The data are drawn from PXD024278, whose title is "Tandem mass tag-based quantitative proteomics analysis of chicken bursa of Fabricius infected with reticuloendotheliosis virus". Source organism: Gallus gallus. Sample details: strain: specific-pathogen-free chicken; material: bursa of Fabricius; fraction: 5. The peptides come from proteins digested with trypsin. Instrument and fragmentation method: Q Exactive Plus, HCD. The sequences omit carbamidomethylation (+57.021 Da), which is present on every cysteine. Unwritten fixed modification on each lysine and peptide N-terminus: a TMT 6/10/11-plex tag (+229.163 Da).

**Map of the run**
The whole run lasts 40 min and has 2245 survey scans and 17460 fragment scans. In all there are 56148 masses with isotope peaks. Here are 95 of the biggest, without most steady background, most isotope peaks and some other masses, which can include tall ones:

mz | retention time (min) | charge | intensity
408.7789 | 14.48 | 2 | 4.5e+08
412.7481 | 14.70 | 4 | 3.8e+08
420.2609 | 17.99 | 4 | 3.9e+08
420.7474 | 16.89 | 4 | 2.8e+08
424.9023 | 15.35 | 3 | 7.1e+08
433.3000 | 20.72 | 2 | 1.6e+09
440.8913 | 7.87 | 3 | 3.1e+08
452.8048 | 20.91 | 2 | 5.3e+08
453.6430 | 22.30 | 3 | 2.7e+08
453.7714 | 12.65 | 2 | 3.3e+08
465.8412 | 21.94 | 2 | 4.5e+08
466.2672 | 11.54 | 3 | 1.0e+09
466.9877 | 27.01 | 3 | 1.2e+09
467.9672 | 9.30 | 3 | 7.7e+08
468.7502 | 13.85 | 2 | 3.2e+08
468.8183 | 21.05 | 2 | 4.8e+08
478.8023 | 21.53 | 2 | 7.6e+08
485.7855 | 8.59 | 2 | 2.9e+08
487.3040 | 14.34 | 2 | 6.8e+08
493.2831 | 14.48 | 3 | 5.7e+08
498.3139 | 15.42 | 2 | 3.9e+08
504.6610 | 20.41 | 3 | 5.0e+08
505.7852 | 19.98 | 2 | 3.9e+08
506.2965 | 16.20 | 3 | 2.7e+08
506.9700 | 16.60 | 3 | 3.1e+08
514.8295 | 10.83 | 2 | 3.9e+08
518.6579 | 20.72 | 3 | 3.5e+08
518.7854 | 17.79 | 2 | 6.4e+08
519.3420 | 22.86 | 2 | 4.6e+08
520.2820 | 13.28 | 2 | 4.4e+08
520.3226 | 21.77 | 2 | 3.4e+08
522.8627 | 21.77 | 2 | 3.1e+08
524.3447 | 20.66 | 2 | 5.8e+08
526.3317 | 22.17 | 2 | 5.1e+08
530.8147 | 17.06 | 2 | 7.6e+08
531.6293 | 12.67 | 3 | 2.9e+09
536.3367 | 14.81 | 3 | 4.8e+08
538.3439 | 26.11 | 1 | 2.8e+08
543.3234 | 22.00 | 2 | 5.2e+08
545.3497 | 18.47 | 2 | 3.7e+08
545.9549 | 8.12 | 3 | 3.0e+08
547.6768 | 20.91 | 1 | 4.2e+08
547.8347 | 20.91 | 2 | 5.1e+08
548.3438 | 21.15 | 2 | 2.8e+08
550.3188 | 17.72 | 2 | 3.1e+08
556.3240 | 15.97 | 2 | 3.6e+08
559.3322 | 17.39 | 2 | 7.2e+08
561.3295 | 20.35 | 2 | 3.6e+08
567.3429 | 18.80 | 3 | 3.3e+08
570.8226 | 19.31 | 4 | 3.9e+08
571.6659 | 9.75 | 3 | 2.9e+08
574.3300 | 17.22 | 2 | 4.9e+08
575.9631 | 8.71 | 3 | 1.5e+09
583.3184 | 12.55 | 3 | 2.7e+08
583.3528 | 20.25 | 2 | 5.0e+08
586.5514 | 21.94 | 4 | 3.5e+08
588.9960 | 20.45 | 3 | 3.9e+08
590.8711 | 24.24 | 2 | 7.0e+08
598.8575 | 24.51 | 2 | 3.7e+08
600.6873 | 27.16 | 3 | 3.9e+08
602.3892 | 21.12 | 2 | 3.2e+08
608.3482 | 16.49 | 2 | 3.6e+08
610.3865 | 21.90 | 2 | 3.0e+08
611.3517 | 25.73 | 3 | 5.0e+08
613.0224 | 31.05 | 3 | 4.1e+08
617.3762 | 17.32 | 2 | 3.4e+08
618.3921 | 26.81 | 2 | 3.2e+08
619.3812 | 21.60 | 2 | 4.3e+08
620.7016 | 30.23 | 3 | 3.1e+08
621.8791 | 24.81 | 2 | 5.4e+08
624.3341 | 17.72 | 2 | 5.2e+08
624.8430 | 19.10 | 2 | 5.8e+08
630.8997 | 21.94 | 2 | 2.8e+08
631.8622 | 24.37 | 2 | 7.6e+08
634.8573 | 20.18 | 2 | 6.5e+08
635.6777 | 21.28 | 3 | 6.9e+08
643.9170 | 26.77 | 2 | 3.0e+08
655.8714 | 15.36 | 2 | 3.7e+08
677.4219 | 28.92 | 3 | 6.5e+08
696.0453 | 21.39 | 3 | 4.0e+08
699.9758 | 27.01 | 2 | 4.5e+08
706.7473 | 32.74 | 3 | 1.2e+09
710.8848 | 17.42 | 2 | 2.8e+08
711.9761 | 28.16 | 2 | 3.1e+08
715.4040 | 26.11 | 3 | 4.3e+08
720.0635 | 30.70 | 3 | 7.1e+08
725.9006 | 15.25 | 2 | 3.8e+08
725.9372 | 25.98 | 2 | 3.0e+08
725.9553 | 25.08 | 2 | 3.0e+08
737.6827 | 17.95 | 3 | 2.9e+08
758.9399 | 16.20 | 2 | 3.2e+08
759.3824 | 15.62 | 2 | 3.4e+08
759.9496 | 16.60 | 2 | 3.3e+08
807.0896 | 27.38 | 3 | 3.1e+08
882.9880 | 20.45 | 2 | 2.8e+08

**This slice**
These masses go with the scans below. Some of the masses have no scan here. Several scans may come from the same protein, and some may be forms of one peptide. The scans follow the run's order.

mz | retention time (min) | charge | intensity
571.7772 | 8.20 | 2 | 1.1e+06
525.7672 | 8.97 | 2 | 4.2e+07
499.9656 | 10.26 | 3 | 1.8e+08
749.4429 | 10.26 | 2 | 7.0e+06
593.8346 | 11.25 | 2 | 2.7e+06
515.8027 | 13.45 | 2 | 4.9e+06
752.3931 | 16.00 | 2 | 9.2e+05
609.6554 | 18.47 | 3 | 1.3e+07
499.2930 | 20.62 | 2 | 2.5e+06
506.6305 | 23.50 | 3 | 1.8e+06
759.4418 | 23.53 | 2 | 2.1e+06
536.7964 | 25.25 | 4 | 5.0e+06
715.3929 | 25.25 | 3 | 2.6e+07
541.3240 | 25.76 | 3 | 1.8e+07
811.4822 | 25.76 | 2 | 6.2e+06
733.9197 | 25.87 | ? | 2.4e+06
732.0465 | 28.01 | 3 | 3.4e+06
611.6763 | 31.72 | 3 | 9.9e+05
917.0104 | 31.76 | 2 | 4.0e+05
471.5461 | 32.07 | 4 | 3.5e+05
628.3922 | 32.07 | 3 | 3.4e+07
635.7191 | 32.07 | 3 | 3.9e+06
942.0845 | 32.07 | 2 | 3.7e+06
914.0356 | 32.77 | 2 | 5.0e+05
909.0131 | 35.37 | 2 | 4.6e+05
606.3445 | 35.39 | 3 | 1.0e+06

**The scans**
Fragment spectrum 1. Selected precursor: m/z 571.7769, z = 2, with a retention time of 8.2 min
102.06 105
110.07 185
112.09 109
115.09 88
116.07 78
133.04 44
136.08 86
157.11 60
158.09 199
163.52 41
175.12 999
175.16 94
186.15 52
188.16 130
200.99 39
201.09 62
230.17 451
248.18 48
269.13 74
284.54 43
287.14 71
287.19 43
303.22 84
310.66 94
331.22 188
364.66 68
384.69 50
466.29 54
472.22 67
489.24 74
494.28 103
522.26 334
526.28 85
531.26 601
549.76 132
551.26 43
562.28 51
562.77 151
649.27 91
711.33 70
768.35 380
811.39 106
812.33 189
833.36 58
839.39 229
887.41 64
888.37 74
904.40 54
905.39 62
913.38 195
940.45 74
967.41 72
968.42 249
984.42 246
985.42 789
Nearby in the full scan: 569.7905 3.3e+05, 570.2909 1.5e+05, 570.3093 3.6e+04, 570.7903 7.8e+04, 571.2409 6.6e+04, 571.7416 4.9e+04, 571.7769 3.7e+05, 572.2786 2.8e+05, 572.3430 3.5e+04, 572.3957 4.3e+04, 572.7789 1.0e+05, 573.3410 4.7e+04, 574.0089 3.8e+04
Interpretation: TYCGGAER
Chance of being right: 99%
Other candidates: none
Assignments: 175.12 is y1, 230.17 is cleaved tag, 768.35 is b5, 968.42 is b7, 839.39 is b6, 158.09 is y1-NH3, 812.33 is y7, 331.22 is b1, 562.77 is precursor-H2O 2+, 112.09 is imm(R-NH3), 811.39 is a6, 102.06 is imm(E), 494.28 is b2, 649.27 is y6, 136.08 is imm(Y), 303.22 is a1, 489.24 is y5, 287.14 is y2-NH3, 711.33 is b4, 472.22 is y5-NH3, 157.11 is y1-H2O, 466.29 is a2, 133.04 is imm(C(cam))

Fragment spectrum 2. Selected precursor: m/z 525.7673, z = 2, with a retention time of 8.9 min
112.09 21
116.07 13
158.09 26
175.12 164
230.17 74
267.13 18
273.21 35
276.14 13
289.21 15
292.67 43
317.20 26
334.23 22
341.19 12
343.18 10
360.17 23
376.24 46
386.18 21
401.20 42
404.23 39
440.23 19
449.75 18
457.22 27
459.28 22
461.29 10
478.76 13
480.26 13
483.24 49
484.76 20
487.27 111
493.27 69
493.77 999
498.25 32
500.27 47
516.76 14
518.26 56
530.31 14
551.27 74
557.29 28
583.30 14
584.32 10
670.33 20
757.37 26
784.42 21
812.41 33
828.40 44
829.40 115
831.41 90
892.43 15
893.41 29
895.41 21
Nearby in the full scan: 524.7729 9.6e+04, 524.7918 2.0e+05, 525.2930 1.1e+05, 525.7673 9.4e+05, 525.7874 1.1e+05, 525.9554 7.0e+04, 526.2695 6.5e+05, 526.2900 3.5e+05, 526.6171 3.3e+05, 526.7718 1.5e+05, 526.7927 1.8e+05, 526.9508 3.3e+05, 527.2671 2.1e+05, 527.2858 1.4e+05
Interpretation: SSM(+15.99)PPMR
Chance of being right: 90%
Other candidates: none
Assignments: 493.77 is precursor-CH4SO 2+, 175.12 is y1, 487.27 is b3-CH4SO, 230.17 is cleaved tag, 551.27 is b3, 483.24 is y4-NH3, 500.27 is y4, 376.24 is a2, 404.23 is b2, 812.41 is b6-CH4SO, 317.20 is b1, 158.09 is y1-NH3, 112.09 is imm(R-NH3), 386.18 is y3-NH3, 670.33 is y6-CH4SO, 289.21 is a1, 583.30 is y5-CH4SO, 516.76 is precursor-H2O 2+, 584.32 is b4-CH4SO

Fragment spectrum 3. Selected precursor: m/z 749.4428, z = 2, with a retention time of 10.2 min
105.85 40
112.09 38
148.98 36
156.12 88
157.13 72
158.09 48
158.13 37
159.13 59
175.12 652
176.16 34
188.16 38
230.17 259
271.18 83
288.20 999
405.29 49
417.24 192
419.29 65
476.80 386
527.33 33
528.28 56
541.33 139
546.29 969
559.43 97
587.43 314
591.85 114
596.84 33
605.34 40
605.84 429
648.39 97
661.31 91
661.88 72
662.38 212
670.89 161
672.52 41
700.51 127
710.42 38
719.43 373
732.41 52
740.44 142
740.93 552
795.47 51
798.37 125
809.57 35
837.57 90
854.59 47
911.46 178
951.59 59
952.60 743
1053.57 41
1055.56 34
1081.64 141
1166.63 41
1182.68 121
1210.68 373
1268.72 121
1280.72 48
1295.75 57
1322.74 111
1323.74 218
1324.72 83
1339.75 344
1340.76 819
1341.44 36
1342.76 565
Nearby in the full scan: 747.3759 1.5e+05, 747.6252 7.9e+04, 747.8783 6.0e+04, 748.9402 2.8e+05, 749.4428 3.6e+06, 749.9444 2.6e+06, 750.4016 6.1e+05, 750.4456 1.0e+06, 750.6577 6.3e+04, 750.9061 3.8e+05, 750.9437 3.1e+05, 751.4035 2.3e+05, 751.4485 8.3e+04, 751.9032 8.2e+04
Interpretation: KLHDEEIR
Chance of being right: 99%
Other candidates: none
Assignments: 288.20 is y2, 546.29 is y4, 952.60 is b4, 175.12 is y1, 740.93 is precursor-NH3 2+, 605.84 is b6 2+, 476.80 is b4 2+, 1210.68 is b6, 587.43 is b1, 230.17 is cleaved tag, 662.38 is b7 2+, 417.24 is y3, 911.46 is y7, 740.44 is precursor-H2O 2+, 1081.64 is b5, 541.33 is b5 2+, 700.51 is b2, 798.37 is y6, 1182.68 is a6, 559.43 is a1, 661.31 is y5, 837.57 is b3, 271.18 is y2-NH3, 528.28 is y4-H2O, 158.09 is y1-NH3, 672.52 is a2, 112.09 is imm(R-NH3), 809.57 is a3, 596.84 is b6-H2O 2+

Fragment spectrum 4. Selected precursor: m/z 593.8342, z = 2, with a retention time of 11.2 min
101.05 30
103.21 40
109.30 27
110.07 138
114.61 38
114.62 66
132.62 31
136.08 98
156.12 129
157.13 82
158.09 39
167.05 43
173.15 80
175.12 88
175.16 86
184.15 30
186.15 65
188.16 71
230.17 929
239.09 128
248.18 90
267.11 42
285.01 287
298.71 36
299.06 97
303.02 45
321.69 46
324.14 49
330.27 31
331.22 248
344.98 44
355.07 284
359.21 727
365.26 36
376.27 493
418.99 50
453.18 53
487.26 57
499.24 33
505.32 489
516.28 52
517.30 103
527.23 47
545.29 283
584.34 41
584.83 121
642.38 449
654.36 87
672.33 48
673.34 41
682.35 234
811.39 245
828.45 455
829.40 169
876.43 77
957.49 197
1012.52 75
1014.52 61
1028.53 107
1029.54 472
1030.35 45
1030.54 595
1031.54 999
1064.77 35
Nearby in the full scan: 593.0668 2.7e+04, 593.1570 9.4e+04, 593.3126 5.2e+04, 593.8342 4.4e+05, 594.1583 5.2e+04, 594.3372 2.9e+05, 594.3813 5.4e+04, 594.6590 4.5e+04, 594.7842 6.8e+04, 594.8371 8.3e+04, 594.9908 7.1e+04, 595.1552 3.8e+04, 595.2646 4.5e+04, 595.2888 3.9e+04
Interpretation: unknown

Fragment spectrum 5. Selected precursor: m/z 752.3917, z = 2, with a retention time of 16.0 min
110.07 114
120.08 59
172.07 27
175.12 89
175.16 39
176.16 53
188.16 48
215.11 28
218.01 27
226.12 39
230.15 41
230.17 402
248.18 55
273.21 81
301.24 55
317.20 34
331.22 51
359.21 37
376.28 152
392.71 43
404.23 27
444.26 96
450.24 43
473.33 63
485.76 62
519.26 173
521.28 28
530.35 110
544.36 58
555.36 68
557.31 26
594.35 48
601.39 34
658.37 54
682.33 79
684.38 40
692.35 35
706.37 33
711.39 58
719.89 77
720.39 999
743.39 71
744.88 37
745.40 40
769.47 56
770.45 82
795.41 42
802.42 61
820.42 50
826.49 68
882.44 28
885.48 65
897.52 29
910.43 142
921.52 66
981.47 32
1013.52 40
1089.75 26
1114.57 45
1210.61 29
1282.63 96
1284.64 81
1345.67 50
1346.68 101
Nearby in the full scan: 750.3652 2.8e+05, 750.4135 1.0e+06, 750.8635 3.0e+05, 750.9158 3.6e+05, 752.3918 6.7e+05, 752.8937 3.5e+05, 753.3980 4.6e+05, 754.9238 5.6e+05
Interpretation: SSDYIDAM(+15.99)K
Chance of being right: 99%
Other candidates: none
Assignments: 720.39 is precursor-CH4SO 2+, 230.17 is cleaved tag, 519.26 is b3, 376.28 is y1, 910.43 is b6, 921.52 is y6-CH4SO, 594.35 is y3, 795.41 is b5, 317.20 is b1, 981.47 is b7, 882.44 is a6, 404.23 is b2

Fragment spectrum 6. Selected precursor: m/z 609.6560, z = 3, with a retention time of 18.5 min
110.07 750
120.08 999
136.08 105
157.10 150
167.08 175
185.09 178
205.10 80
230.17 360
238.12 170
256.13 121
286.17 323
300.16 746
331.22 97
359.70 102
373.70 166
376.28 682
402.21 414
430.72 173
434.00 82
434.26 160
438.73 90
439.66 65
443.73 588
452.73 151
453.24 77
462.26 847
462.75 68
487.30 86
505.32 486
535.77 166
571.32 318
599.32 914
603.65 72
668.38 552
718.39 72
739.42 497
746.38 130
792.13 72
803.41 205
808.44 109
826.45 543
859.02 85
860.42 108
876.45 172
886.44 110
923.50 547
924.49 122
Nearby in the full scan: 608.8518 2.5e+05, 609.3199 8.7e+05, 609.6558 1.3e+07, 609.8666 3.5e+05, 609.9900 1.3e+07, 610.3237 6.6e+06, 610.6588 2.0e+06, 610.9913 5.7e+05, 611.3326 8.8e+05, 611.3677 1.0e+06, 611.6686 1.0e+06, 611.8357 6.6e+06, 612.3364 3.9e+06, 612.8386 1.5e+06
Interpretation: TMHFGTPSAYEK
Chance of being right: 99%
Other candidates: none
Assignments: 120.08 is imm(F), 599.32 is b3, 462.26 is b2, 110.07 is imm(H), 300.16 is b3 2+, 376.28 is y1, 443.73 is b6-H2O 2+, 668.38 is y3, 923.50 is y6, 826.45 is y5, 739.42 is y4, 505.32 is y2, 402.21 is b5 2+, 230.17 is cleaved tag, 571.32 is a3, 803.41 is b5, 185.09 is int. PS, 167.08 is int. PS-H2O, 238.12 is int. GTP-H2O, 535.77 is b8-H2O 2+, 373.70 is b4 2+, 434.26 is a2, 452.73 is b6 2+, 157.10 is int. PS-CO, 746.38 is b4, 256.13 is int. GTP, 886.44 is b6-H2O, 808.44 is y5-H2O, 136.08 is imm(Y), 331.22 is b1, 487.30 is y2-H2O, 205.10 is int. FG, 718.39 is a4, 603.65 is precursor-H2O 3+

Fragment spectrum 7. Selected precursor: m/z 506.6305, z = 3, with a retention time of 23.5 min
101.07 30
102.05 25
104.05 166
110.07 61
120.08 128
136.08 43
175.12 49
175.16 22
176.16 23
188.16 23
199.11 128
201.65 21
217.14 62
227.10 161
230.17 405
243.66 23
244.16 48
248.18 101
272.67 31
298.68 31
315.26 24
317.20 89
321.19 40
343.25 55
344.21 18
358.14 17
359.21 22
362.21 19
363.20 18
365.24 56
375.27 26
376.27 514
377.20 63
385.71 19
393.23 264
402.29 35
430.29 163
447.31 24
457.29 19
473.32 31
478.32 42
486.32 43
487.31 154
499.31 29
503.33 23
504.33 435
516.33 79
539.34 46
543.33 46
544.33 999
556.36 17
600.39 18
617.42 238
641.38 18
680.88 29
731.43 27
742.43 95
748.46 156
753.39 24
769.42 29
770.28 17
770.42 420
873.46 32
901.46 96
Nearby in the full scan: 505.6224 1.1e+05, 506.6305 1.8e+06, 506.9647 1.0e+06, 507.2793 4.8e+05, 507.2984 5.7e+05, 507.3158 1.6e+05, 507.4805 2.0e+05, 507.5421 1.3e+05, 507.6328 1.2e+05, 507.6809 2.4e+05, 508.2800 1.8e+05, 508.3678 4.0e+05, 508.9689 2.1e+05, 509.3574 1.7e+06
Interpretation: SLNPEMLQK
Chance of being right: 99%
Other candidates: none
Assignments: 544.33 is b3, 376.27 is y1, 504.33 is y2, 770.42 is b5, 230.17 is cleaved tag, 617.42 is y3, 104.05 is imm(M), 430.29 is b2, 227.10 is int. PE, 748.46 is y4, 487.31 is y2-NH3, 199.11 is int. PE-CO, 901.46 is b6, 742.43 is a5, 317.20 is b1, 516.33 is a3, 244.16 is y2-NH3 2+, 402.29 is a2, 873.46 is a6, 101.07 is imm(Q), 731.43 is y4-NH3, 102.05 is imm(E), 753.39 is b5-NH3, 641.38 is b4, 600.39 is y3-NH3, 358.14 is int. PEM

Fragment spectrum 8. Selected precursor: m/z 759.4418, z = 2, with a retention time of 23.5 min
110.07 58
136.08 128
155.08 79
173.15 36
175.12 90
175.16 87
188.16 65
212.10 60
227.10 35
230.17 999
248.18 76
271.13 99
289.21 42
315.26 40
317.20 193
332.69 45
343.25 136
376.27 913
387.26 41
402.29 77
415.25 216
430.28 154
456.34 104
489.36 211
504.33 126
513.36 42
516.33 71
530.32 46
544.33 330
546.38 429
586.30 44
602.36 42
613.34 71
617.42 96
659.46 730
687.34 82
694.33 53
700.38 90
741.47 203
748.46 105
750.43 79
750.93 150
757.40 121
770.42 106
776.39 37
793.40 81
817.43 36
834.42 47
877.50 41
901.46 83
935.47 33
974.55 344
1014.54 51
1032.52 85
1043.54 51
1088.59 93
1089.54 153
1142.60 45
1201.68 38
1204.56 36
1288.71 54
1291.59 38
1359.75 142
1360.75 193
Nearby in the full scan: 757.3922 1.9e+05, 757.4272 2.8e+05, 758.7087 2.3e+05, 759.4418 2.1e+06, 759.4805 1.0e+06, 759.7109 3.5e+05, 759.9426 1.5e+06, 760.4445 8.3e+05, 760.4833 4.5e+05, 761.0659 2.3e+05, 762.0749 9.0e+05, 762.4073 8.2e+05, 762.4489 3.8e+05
Same neutral mass as scan 7, at another charge and at about the same time. The peaks in common include that scan's b2, b3, b5, b6, y1, y2, y3 and y4.
Interpretation: SLNPEMLQK
Chance of being right: 99%
Other candidates: none
Assignments: 230.17 is cleaved tag, 376.27 is y1, 974.55 is y6, 544.33 is b3, 317.20 is b1, 430.28 is b2, 750.93 is precursor-NH3 2+, 504.33 is y2, 770.42 is b5, 748.46 is y4, 617.42 is y3, 1088.59 is y7, 901.46 is b6, 750.43 is precursor-H2O 2+, 402.29 is a2, 516.33 is a3, 1014.54 is b7, 1142.60 is b8, 289.21 is a1, 877.50 is y5, 1201.68 is y8

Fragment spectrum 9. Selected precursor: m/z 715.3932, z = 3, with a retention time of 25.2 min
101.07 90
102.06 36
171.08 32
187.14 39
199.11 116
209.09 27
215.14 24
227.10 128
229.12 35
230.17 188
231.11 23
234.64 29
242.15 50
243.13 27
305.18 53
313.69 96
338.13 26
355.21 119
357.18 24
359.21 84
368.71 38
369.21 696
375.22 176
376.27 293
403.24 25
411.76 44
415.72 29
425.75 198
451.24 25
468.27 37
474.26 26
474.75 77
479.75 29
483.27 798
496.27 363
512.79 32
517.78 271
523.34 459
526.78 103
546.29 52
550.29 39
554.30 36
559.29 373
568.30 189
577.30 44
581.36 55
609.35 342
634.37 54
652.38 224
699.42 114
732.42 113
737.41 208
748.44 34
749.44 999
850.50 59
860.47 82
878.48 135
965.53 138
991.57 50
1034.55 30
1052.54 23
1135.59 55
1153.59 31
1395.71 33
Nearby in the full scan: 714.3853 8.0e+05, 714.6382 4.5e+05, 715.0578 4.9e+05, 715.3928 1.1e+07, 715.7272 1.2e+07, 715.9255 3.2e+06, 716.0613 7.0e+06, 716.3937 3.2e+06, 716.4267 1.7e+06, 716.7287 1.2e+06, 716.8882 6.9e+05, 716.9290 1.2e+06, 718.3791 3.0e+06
Interpretation: EHLQLDSTLEPEFK
Chance of being right: 99%
Other candidates: none
Assignments: 749.44 is y4, 483.27 is b6 2+, 369.21 is b4 2+, 523.34 is y2, 496.27 is b2, 609.35 is b3, 376.27 is y1, 517.78 is b7-H2O 2+, 652.38 is y3, 737.41 is b4, 425.75 is b5 2+, 568.30 is b8-H2O 2+, 230.17 is cleaved tag, 375.22 is y4 2+, 965.53 is b6, 878.48 is y5, 227.10 is int. EP, 199.11 is int. EP-CO, 526.78 is b7 2+, 101.07 is imm(Q), 359.21 is b1, 860.47 is y5-H2O, 474.75 is b6-NH3 2+, 850.50 is b5, 581.36 is a3, 1135.59 is b8-H2O, 634.37 is y3-H2O, 305.18 is b3 2+, 991.57 is y6, 242.15 is int. LQ, 577.30 is b8 2+, 187.14 is int. TL-CO, 468.27 is a2, 102.06 is imm(E), 229.12 is int. LD, 1153.59 is b8, 1034.55 is b7-H2O, 209.09 is int. EP-H2O, 243.13 is int. LE, 474.26 is b6-H2O 2+, 215.14 is int. TL, 357.18 is int. QLD

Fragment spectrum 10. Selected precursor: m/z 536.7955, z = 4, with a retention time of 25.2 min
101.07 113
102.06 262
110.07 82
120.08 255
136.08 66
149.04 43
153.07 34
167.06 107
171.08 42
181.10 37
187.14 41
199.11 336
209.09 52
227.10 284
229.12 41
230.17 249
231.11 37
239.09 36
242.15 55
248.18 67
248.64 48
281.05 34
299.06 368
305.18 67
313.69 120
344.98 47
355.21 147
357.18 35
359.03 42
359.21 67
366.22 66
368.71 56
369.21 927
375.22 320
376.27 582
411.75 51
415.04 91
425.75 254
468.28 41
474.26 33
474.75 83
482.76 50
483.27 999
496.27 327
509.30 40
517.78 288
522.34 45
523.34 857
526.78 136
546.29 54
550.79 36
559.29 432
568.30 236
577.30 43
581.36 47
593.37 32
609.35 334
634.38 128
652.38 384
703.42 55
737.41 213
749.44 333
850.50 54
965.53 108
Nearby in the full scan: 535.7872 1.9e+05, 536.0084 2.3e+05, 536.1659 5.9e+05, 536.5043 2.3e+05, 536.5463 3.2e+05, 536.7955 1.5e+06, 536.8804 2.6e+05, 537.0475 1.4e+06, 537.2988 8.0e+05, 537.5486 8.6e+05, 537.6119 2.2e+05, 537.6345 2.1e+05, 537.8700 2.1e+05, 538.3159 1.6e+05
Same neutral mass as scan 9, in a different charge state and at about the same time. The peaks in common include scan 9's b6 2+, b7 2+, b8 2+, y1, y2, y3, y4 and y4 2+.
Interpretation: EHLQLDSTLEPEFK
Chance of being right: 99%
Other candidates: none
Assignments: 483.27 is b6 2+, 369.21 is b4 2+, 523.34 is y2, 376.27 is y1, 652.38 is y3, 199.11 is int. EP-CO, 609.35 is b3, 749.44 is y4, 496.27 is b2, 375.22 is y4 2+, 517.78 is b7-H2O 2+, 227.10 is int. EP, 102.06 is imm(E), 120.08 is imm(F), 425.75 is b5 2+, 230.17 is cleaved tag, 568.30 is b8-H2O 2+, 737.41 is b4, 526.78 is b7 2+, 634.38 is y3-H2O, 101.07 is imm(Q), 965.53 is b6, 474.75 is b6-NH3 2+, 110.07 is imm(H), 305.18 is b3 2+, 359.21 is b1, 366.22 is y4-H2O 2+, 242.15 is int. LQ, 850.50 is b5, 209.09 is int. EP-H2O, 248.64 is b2 2+, 581.36 is a3, 577.30 is b8 2+, 468.28 is a2, 229.12 is int. LD, 357.18 is int. QLD, 474.26 is b6-H2O 2+

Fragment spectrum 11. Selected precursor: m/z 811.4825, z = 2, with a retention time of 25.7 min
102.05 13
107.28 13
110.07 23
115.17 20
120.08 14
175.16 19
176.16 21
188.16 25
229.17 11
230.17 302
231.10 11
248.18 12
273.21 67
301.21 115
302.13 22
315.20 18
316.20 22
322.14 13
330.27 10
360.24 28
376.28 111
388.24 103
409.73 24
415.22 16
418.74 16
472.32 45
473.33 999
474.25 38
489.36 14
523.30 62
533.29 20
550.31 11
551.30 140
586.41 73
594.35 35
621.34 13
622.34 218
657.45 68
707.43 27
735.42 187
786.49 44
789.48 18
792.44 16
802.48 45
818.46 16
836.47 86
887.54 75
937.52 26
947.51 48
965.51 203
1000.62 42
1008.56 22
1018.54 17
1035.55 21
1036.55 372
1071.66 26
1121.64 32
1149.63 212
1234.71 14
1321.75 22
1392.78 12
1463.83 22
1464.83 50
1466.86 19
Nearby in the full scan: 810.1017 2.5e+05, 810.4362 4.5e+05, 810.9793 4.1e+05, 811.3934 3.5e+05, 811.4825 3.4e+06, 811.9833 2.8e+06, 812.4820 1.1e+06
Interpretation: ASYALTEAIPK
Chance of being right: 99%
Other candidates: none
Assignments: 473.33 is y2, 1036.55 is b8, 230.17 is cleaved tag, 622.34 is b4, 1149.63 is b9, 965.51 is b7, 735.42 is b5, 551.30 is b3, 301.21 is b1, 376.28 is y1, 388.24 is b2, 836.47 is b6, 887.54 is y6, 586.41 is y3, 657.45 is y4, 273.21 is a1, 523.30 is a3, 947.51 is b7-H2O, 802.48 is precursor-H2O 2+, 786.49 is y5, 1000.62 is y7, 594.35 is a4, 1121.64 is a9, 360.24 is a2, 707.43 is a5, 1071.66 is y8, 937.52 is a7, 1008.56 is a8, 302.13 is int. TEA, 1321.75 is y10, 533.29 is b3-H2O, 1018.54 is b8-H2O, 415.22 is int. ALTE, 818.46 is b6-H2O, 1234.71 is y9, 102.05 is imm(E), 322.14 is int. SYA, 231.10 is int. TE

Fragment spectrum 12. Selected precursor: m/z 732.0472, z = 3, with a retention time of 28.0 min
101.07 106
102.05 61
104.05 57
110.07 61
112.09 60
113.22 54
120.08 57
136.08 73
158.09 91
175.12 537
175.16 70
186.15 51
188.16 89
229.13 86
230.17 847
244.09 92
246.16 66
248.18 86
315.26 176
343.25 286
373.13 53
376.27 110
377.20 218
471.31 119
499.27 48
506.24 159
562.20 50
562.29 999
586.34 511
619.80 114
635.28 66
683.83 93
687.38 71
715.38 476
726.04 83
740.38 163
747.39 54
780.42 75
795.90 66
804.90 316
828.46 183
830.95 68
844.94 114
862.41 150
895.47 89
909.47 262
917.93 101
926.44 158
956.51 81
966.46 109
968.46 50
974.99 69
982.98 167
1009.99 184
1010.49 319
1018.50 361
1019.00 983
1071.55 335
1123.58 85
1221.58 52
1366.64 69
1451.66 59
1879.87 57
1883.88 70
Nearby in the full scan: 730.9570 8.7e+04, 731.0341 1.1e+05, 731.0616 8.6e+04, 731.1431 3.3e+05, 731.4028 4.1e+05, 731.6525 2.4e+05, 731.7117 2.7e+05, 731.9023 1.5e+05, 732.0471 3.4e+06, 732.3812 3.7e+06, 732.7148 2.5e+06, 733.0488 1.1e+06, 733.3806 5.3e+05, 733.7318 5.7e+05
Interpretation: LQDEIQN(+0.98)MKEEMAR
Chance of being right: 99%
Other candidates: none
Assignments: 562.29 is y7 2+, 230.17 is cleaved tag, 175.12 is y1, 586.34 is b3, 715.38 is b4, 1071.55 is b7, 804.90 is y11 2+, 343.25 is b1, 909.47 is b11 2+, 377.20 is y3, 828.46 is b5, 315.26 is a1, 740.38 is y10 2+, 506.24 is y4, 926.44 is y13 2+, 862.41 is y12 2+, 471.31 is b2, 619.80 is y8 2+, 844.94 is b10 2+, 101.07 is imm(Q), 917.93 is y13-NH3 2+, 683.83 is y9 2+, 244.09 is int. QD, 158.09 is y1-NH3, 229.13 is y2-NH3, 1123.58 is y7, 726.04 is precursor-H2O 3+, 956.51 is b6, 780.42 is b9 2+, 687.38 is a4, 974.99 is b12 2+, 635.28 is y5, 795.90 is y11-H2O 2+, 246.16 is y2, 102.05 is imm(E), 112.09 is imm(R-NH3), 104.05 is imm(M), 373.13 is int. QDE, 1221.58 is y8-NH3

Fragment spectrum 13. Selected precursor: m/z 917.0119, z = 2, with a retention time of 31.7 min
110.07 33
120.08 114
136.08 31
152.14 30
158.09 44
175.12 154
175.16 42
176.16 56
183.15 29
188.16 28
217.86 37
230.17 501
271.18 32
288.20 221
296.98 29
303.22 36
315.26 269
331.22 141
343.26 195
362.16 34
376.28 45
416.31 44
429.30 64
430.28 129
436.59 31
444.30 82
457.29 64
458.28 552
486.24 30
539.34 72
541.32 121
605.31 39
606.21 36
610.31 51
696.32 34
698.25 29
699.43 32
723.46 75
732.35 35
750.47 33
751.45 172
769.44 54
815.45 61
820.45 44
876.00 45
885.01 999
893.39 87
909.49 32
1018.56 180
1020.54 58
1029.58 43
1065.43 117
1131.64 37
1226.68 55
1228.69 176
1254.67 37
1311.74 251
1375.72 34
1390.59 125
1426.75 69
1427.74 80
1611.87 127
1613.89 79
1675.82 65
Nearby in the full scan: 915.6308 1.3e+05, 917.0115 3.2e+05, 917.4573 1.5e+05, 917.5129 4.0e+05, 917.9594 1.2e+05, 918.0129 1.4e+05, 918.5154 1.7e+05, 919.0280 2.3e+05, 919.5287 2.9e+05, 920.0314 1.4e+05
Interpretation: IN(+0.98)M(+15.99)PIPTFASLNLR
Chance of being right: 99%
Other candidates: none
Assignments: 885.01 is precursor-CH4SO 2+, 458.28 is b2, 230.17 is cleaved tag, 315.26 is a1, 1311.74 is y12-CH4SO, 288.20 is y2, 343.26 is b1, 1018.56 is y9, 1228.69 is y11, 751.45 is b5-CH4SO, 175.12 is y1, 430.28 is a2, 541.32 is b3-CH4SO, 120.08 is imm(F), 815.45 is b5, 158.09 is y1-NH3, 820.45 is y7, 605.31 is b3, 1131.64 is y10, 1375.72 is y12, 271.18 is y2-NH3

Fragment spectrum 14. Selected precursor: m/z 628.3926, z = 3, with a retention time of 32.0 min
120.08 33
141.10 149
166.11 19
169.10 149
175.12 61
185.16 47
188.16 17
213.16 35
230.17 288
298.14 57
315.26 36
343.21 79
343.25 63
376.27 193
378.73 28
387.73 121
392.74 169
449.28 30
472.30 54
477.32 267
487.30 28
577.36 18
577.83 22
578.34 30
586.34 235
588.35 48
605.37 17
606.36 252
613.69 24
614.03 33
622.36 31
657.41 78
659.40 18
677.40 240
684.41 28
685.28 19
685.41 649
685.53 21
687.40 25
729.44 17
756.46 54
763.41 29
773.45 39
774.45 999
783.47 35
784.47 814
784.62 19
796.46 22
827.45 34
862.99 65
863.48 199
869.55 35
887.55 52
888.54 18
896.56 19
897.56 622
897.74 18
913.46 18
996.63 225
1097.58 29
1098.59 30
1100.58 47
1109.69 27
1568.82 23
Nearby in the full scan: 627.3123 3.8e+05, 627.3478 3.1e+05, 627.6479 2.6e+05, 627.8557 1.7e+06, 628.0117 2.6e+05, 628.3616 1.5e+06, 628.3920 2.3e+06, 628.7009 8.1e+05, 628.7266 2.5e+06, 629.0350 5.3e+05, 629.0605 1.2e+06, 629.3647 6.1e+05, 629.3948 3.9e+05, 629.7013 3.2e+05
Interpretation: IENVVLVIPAETK
Chance of being right: 99%
Other candidates: none
Assignments: 774.45 is y5, 784.47 is b5, 685.41 is b4, 897.56 is b6, 230.17 is cleaved tag, 477.32 is y2, 606.36 is y3, 677.40 is y4, 586.34 is b3, 996.63 is b7, 376.27 is y1, 141.10 is int. PA-CO, 169.10 is int. PA, 387.73 is y5 2+, 657.41 is a4, 343.25 is b1, 298.14 is int. PAE, 472.30 is b2, 588.35 is y3-H2O, 185.16 is int. VL-CO, 315.26 is a1, 213.16 is int. VL, 378.73 is y5-H2O 2+, 659.40 is y4-H2O

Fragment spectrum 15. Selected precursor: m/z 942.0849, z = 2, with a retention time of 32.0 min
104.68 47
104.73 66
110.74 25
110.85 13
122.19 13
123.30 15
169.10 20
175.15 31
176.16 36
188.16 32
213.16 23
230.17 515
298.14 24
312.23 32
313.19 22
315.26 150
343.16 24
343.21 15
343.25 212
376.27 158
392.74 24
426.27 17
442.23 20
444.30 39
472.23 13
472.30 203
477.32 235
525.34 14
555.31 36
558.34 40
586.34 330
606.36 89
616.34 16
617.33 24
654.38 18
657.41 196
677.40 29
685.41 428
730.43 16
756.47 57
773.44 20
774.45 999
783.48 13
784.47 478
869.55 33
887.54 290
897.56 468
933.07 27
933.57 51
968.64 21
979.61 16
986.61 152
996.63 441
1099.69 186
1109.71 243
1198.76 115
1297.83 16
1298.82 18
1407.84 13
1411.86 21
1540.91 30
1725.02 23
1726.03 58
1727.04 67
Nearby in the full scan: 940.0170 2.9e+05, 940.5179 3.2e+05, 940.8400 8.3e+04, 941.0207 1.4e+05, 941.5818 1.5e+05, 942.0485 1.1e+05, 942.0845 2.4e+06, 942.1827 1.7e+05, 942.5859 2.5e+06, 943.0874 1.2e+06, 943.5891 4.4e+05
Same neutral mass as scan 14, in a different charge state and at about the same time. Shared peaks include that scan's b5, b6, b7, y1, y2, y3, y4 and y5.
Interpretation: IENVVLVIPAETK
Chance of being right: 99%
Other candidates: none
Assignments: 774.45 is y5, 230.17 is cleaved tag, 784.47 is b5, 897.56 is b6, 996.63 is b7, 685.41 is b4, 586.34 is b3, 887.54 is y6, 1109.71 is b8, 477.32 is y2, 343.25 is b1, 472.30 is b2, 657.41 is a4, 1099.69 is y8, 376.27 is y1, 986.61 is y7, 315.26 is a1, 1198.76 is y9, 606.36 is y3, 933.57 is precursor-NH3 2+, 558.34 is a3, 444.30 is a2, 312.23 is int. VVL, 1540.91 is y12, 677.40 is y4, 343.16 is int. ENV, 298.14 is int. PAE, 213.16 is int. VL, 313.19 is int. NVV, 1411.86 is y11, 968.64 is a7, 442.23 is int. ENVV, 169.10 is int. PA, 426.27 is int. NVVL, 1297.83 is y10, 979.61 is b7-NH3

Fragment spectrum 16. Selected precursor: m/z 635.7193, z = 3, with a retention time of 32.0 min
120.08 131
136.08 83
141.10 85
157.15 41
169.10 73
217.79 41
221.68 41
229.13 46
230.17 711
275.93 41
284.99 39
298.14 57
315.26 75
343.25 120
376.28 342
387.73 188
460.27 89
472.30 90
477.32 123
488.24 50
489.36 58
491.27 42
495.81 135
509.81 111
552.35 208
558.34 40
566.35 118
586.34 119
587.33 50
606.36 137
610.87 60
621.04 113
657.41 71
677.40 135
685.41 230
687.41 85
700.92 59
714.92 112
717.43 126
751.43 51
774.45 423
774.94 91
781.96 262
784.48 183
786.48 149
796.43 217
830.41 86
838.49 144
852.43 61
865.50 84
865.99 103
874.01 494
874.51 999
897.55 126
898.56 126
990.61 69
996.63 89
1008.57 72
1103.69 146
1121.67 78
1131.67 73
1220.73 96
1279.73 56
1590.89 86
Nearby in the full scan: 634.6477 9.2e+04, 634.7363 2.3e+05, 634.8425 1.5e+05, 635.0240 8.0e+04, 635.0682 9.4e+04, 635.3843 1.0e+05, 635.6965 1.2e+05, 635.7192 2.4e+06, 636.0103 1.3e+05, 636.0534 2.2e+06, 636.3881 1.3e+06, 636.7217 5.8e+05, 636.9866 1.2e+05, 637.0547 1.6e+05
Interpretation: no peptide assigned

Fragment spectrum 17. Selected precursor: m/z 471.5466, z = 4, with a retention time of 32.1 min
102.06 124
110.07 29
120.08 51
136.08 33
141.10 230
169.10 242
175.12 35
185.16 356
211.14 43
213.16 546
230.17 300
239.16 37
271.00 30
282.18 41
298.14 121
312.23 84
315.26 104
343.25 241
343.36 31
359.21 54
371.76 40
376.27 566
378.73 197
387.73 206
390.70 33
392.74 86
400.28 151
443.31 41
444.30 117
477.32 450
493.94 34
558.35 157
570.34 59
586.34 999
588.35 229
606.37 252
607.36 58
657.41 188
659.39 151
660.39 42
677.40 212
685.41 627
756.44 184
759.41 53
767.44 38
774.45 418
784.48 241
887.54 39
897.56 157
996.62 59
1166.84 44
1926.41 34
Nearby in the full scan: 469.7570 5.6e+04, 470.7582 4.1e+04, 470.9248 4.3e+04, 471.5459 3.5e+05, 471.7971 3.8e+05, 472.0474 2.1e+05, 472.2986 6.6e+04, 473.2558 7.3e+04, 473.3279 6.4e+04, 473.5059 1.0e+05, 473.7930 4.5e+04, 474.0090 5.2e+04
The same neutral mass as scan 14, at another charge and at about the same time. Recurring here: that scan's b5, b6, y1, y2, y3, y4, y5 and y5 2+.
Interpretation: IENVVLVIPAETK
Chance of being right: 99%
Other candidates: none
Assignments: 586.34 is b3, 685.41 is b4, 376.27 is y1, 213.16 is int. VL, 477.32 is y2, 774.45 is y5, 185.16 is int. VL-CO, 230.17 is cleaved tag, 606.37 is y3, 169.10 is int. PA, 343.25 is b1, 784.48 is b5, 141.10 is int. PA-CO, 588.35 is y3-H2O, 677.40 is y4, 387.73 is y5 2+, 378.73 is y5-H2O 2+, 657.41 is a4, 756.44 is y5-H2O, 897.56 is b6, 558.35 is a3, 659.39 is y4-H2O, 102.06 is imm(E), 298.14 is int. PAE, 444.30 is a2, 315.26 is a1, 312.23 is int. VVL, 211.14 is int. IP, 282.18 is int. IPA, 887.54 is y6, 767.44 is b5-NH3, 239.16 is y2 2+

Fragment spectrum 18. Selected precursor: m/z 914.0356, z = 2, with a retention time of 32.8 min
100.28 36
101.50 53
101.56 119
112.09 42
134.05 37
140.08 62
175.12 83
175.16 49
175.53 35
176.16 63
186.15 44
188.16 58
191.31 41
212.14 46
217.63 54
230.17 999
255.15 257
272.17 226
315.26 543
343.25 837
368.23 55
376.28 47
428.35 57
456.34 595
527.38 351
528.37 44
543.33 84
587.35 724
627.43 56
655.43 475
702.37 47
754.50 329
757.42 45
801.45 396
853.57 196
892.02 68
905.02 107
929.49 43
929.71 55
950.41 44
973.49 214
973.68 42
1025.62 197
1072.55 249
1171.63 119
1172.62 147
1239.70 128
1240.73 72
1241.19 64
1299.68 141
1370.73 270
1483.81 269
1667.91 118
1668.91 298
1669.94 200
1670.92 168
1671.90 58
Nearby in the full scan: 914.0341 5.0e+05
Interpretation: ILAQVVGDVDTTLPR at M+1
Chance of being right: 99%
Other candidates: none
Assignments: 230.17 is cleaved tag, 343.25 is b1, 587.35 is y5, 456.34 is b2, 315.26 is a1, 655.43 is b4, 801.45 is y7, 527.38 is b3, 754.50 is b5, 1370.73 is y13, 1483.81 is y14, 255.15 is y2-NH3, 1072.55 is y10, 272.17 is y2, 973.49 is y9, 1025.62 is b8, 853.57 is b6, 1172.62 is y11 isotope, 1299.68 is y12, 1239.70 is b10, 1171.63 is y11, 905.02 is precursor-NH3 2+, 175.12 is y1, 428.35 is a2, 627.43 is a4, 368.23 is y3-NH3, 702.37 is y6, 112.09 is imm(R-NH3)

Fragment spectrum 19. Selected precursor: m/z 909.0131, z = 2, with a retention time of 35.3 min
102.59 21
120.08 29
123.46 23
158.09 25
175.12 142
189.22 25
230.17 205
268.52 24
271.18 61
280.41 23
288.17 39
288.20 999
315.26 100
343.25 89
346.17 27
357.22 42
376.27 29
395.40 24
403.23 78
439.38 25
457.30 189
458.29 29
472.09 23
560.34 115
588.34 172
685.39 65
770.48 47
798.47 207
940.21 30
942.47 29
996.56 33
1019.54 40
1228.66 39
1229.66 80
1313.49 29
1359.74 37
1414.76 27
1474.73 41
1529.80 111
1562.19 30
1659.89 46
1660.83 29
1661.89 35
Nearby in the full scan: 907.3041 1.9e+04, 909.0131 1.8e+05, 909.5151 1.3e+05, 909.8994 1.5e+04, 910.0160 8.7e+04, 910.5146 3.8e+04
Compared with scan 13, the neutral mass is about 16.00 Da lighter. The peaks in common include scan 13's b1, y1 and y2.
Interpretation: INMPIPTFASLN(+0.98)LR
Chance of being right: 99%
Other candidates: none
Assignments: 288.20 is y2, 798.47 is b5, 230.17 is cleaved tag, 457.30 is b2, 588.34 is b3, 175.12 is y1, 560.34 is a3, 1529.80 is b12, 315.26 is a1, 343.25 is b1, 1229.66 is y11, 403.23 is y3, 685.39 is b4, 271.18 is y2-NH3, 770.48 is a5, 1019.54 is y9, 996.56 is b7, 120.08 is imm(F), 346.17 is int. PTF, 158.09 is y1-NH3

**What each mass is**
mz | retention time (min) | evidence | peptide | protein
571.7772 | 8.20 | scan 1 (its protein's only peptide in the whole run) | TYCGGAER | ZFP91 (rests on one peptide)
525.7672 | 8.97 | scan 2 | SSM(+15.99)PPMR | VIM
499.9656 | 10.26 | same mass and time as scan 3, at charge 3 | KLHDEEIR | VIM
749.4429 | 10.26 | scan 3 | KLHDEEIR | VIM
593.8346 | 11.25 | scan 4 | no label | -
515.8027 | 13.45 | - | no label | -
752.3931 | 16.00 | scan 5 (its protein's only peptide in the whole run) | SSDYIDAM(+15.99)K | NPC1 (rests on one peptide)
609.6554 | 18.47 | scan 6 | TMHFGTPSAYEK | XPNPEP1
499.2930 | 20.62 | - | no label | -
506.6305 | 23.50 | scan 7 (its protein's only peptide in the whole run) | SLNPEMLQK | SDAD1 (rests on one peptide)
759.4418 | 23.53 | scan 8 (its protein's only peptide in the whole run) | SLNPEMLQK | SDAD1 (rests on one peptide)
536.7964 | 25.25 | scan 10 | EHLQLDSTLEPEFK | XPNPEP1
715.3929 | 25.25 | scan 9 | EHLQLDSTLEPEFK | XPNPEP1
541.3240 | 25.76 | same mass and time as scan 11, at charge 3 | ASYALTEAIPK | XPNPEP1
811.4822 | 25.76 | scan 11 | ASYALTEAIPK | XPNPEP1
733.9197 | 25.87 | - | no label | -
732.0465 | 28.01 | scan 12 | LQDEIQN(+0.98)MKEEMAR | VIM
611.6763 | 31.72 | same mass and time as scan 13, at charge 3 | IN(+0.98)M(+15.99)PIPTFASLNLR | VIM
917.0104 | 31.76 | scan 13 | IN(+0.98)M(+15.99)PIPTFASLNLR | VIM
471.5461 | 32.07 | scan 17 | IENVVLVIPAETK | XPNPEP1
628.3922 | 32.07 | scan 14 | IENVVLVIPAETK | XPNPEP1
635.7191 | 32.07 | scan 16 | no label | -
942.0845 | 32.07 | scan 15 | IENVVLVIPAETK | XPNPEP1
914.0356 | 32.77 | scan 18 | ILAQVVGDVDTTLPR at M+1 | EFTUD2
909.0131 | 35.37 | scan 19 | INMPIPTFASLN(+0.98)LR | VIM
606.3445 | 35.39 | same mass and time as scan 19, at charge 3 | INMPIPTFASLN(+0.98)LR | VIM

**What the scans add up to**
- Scans 2, 3, 12, 13 and 19: 4 peptides of Vimentin (VIM, P09654). These scans cover residues 67-73, 230-237, 359-372 and 405-418 of its 460 residues.
- Scans 6, 9, 10, 11, 14, 15 and 17: 4 peptides of Xaa-Pro aminopeptidase 1 (XPNPEP1, A0A8V0ZD89). These scans cover residues 249-262, 294-304, 430-441 and 536-548 of its 623 residues.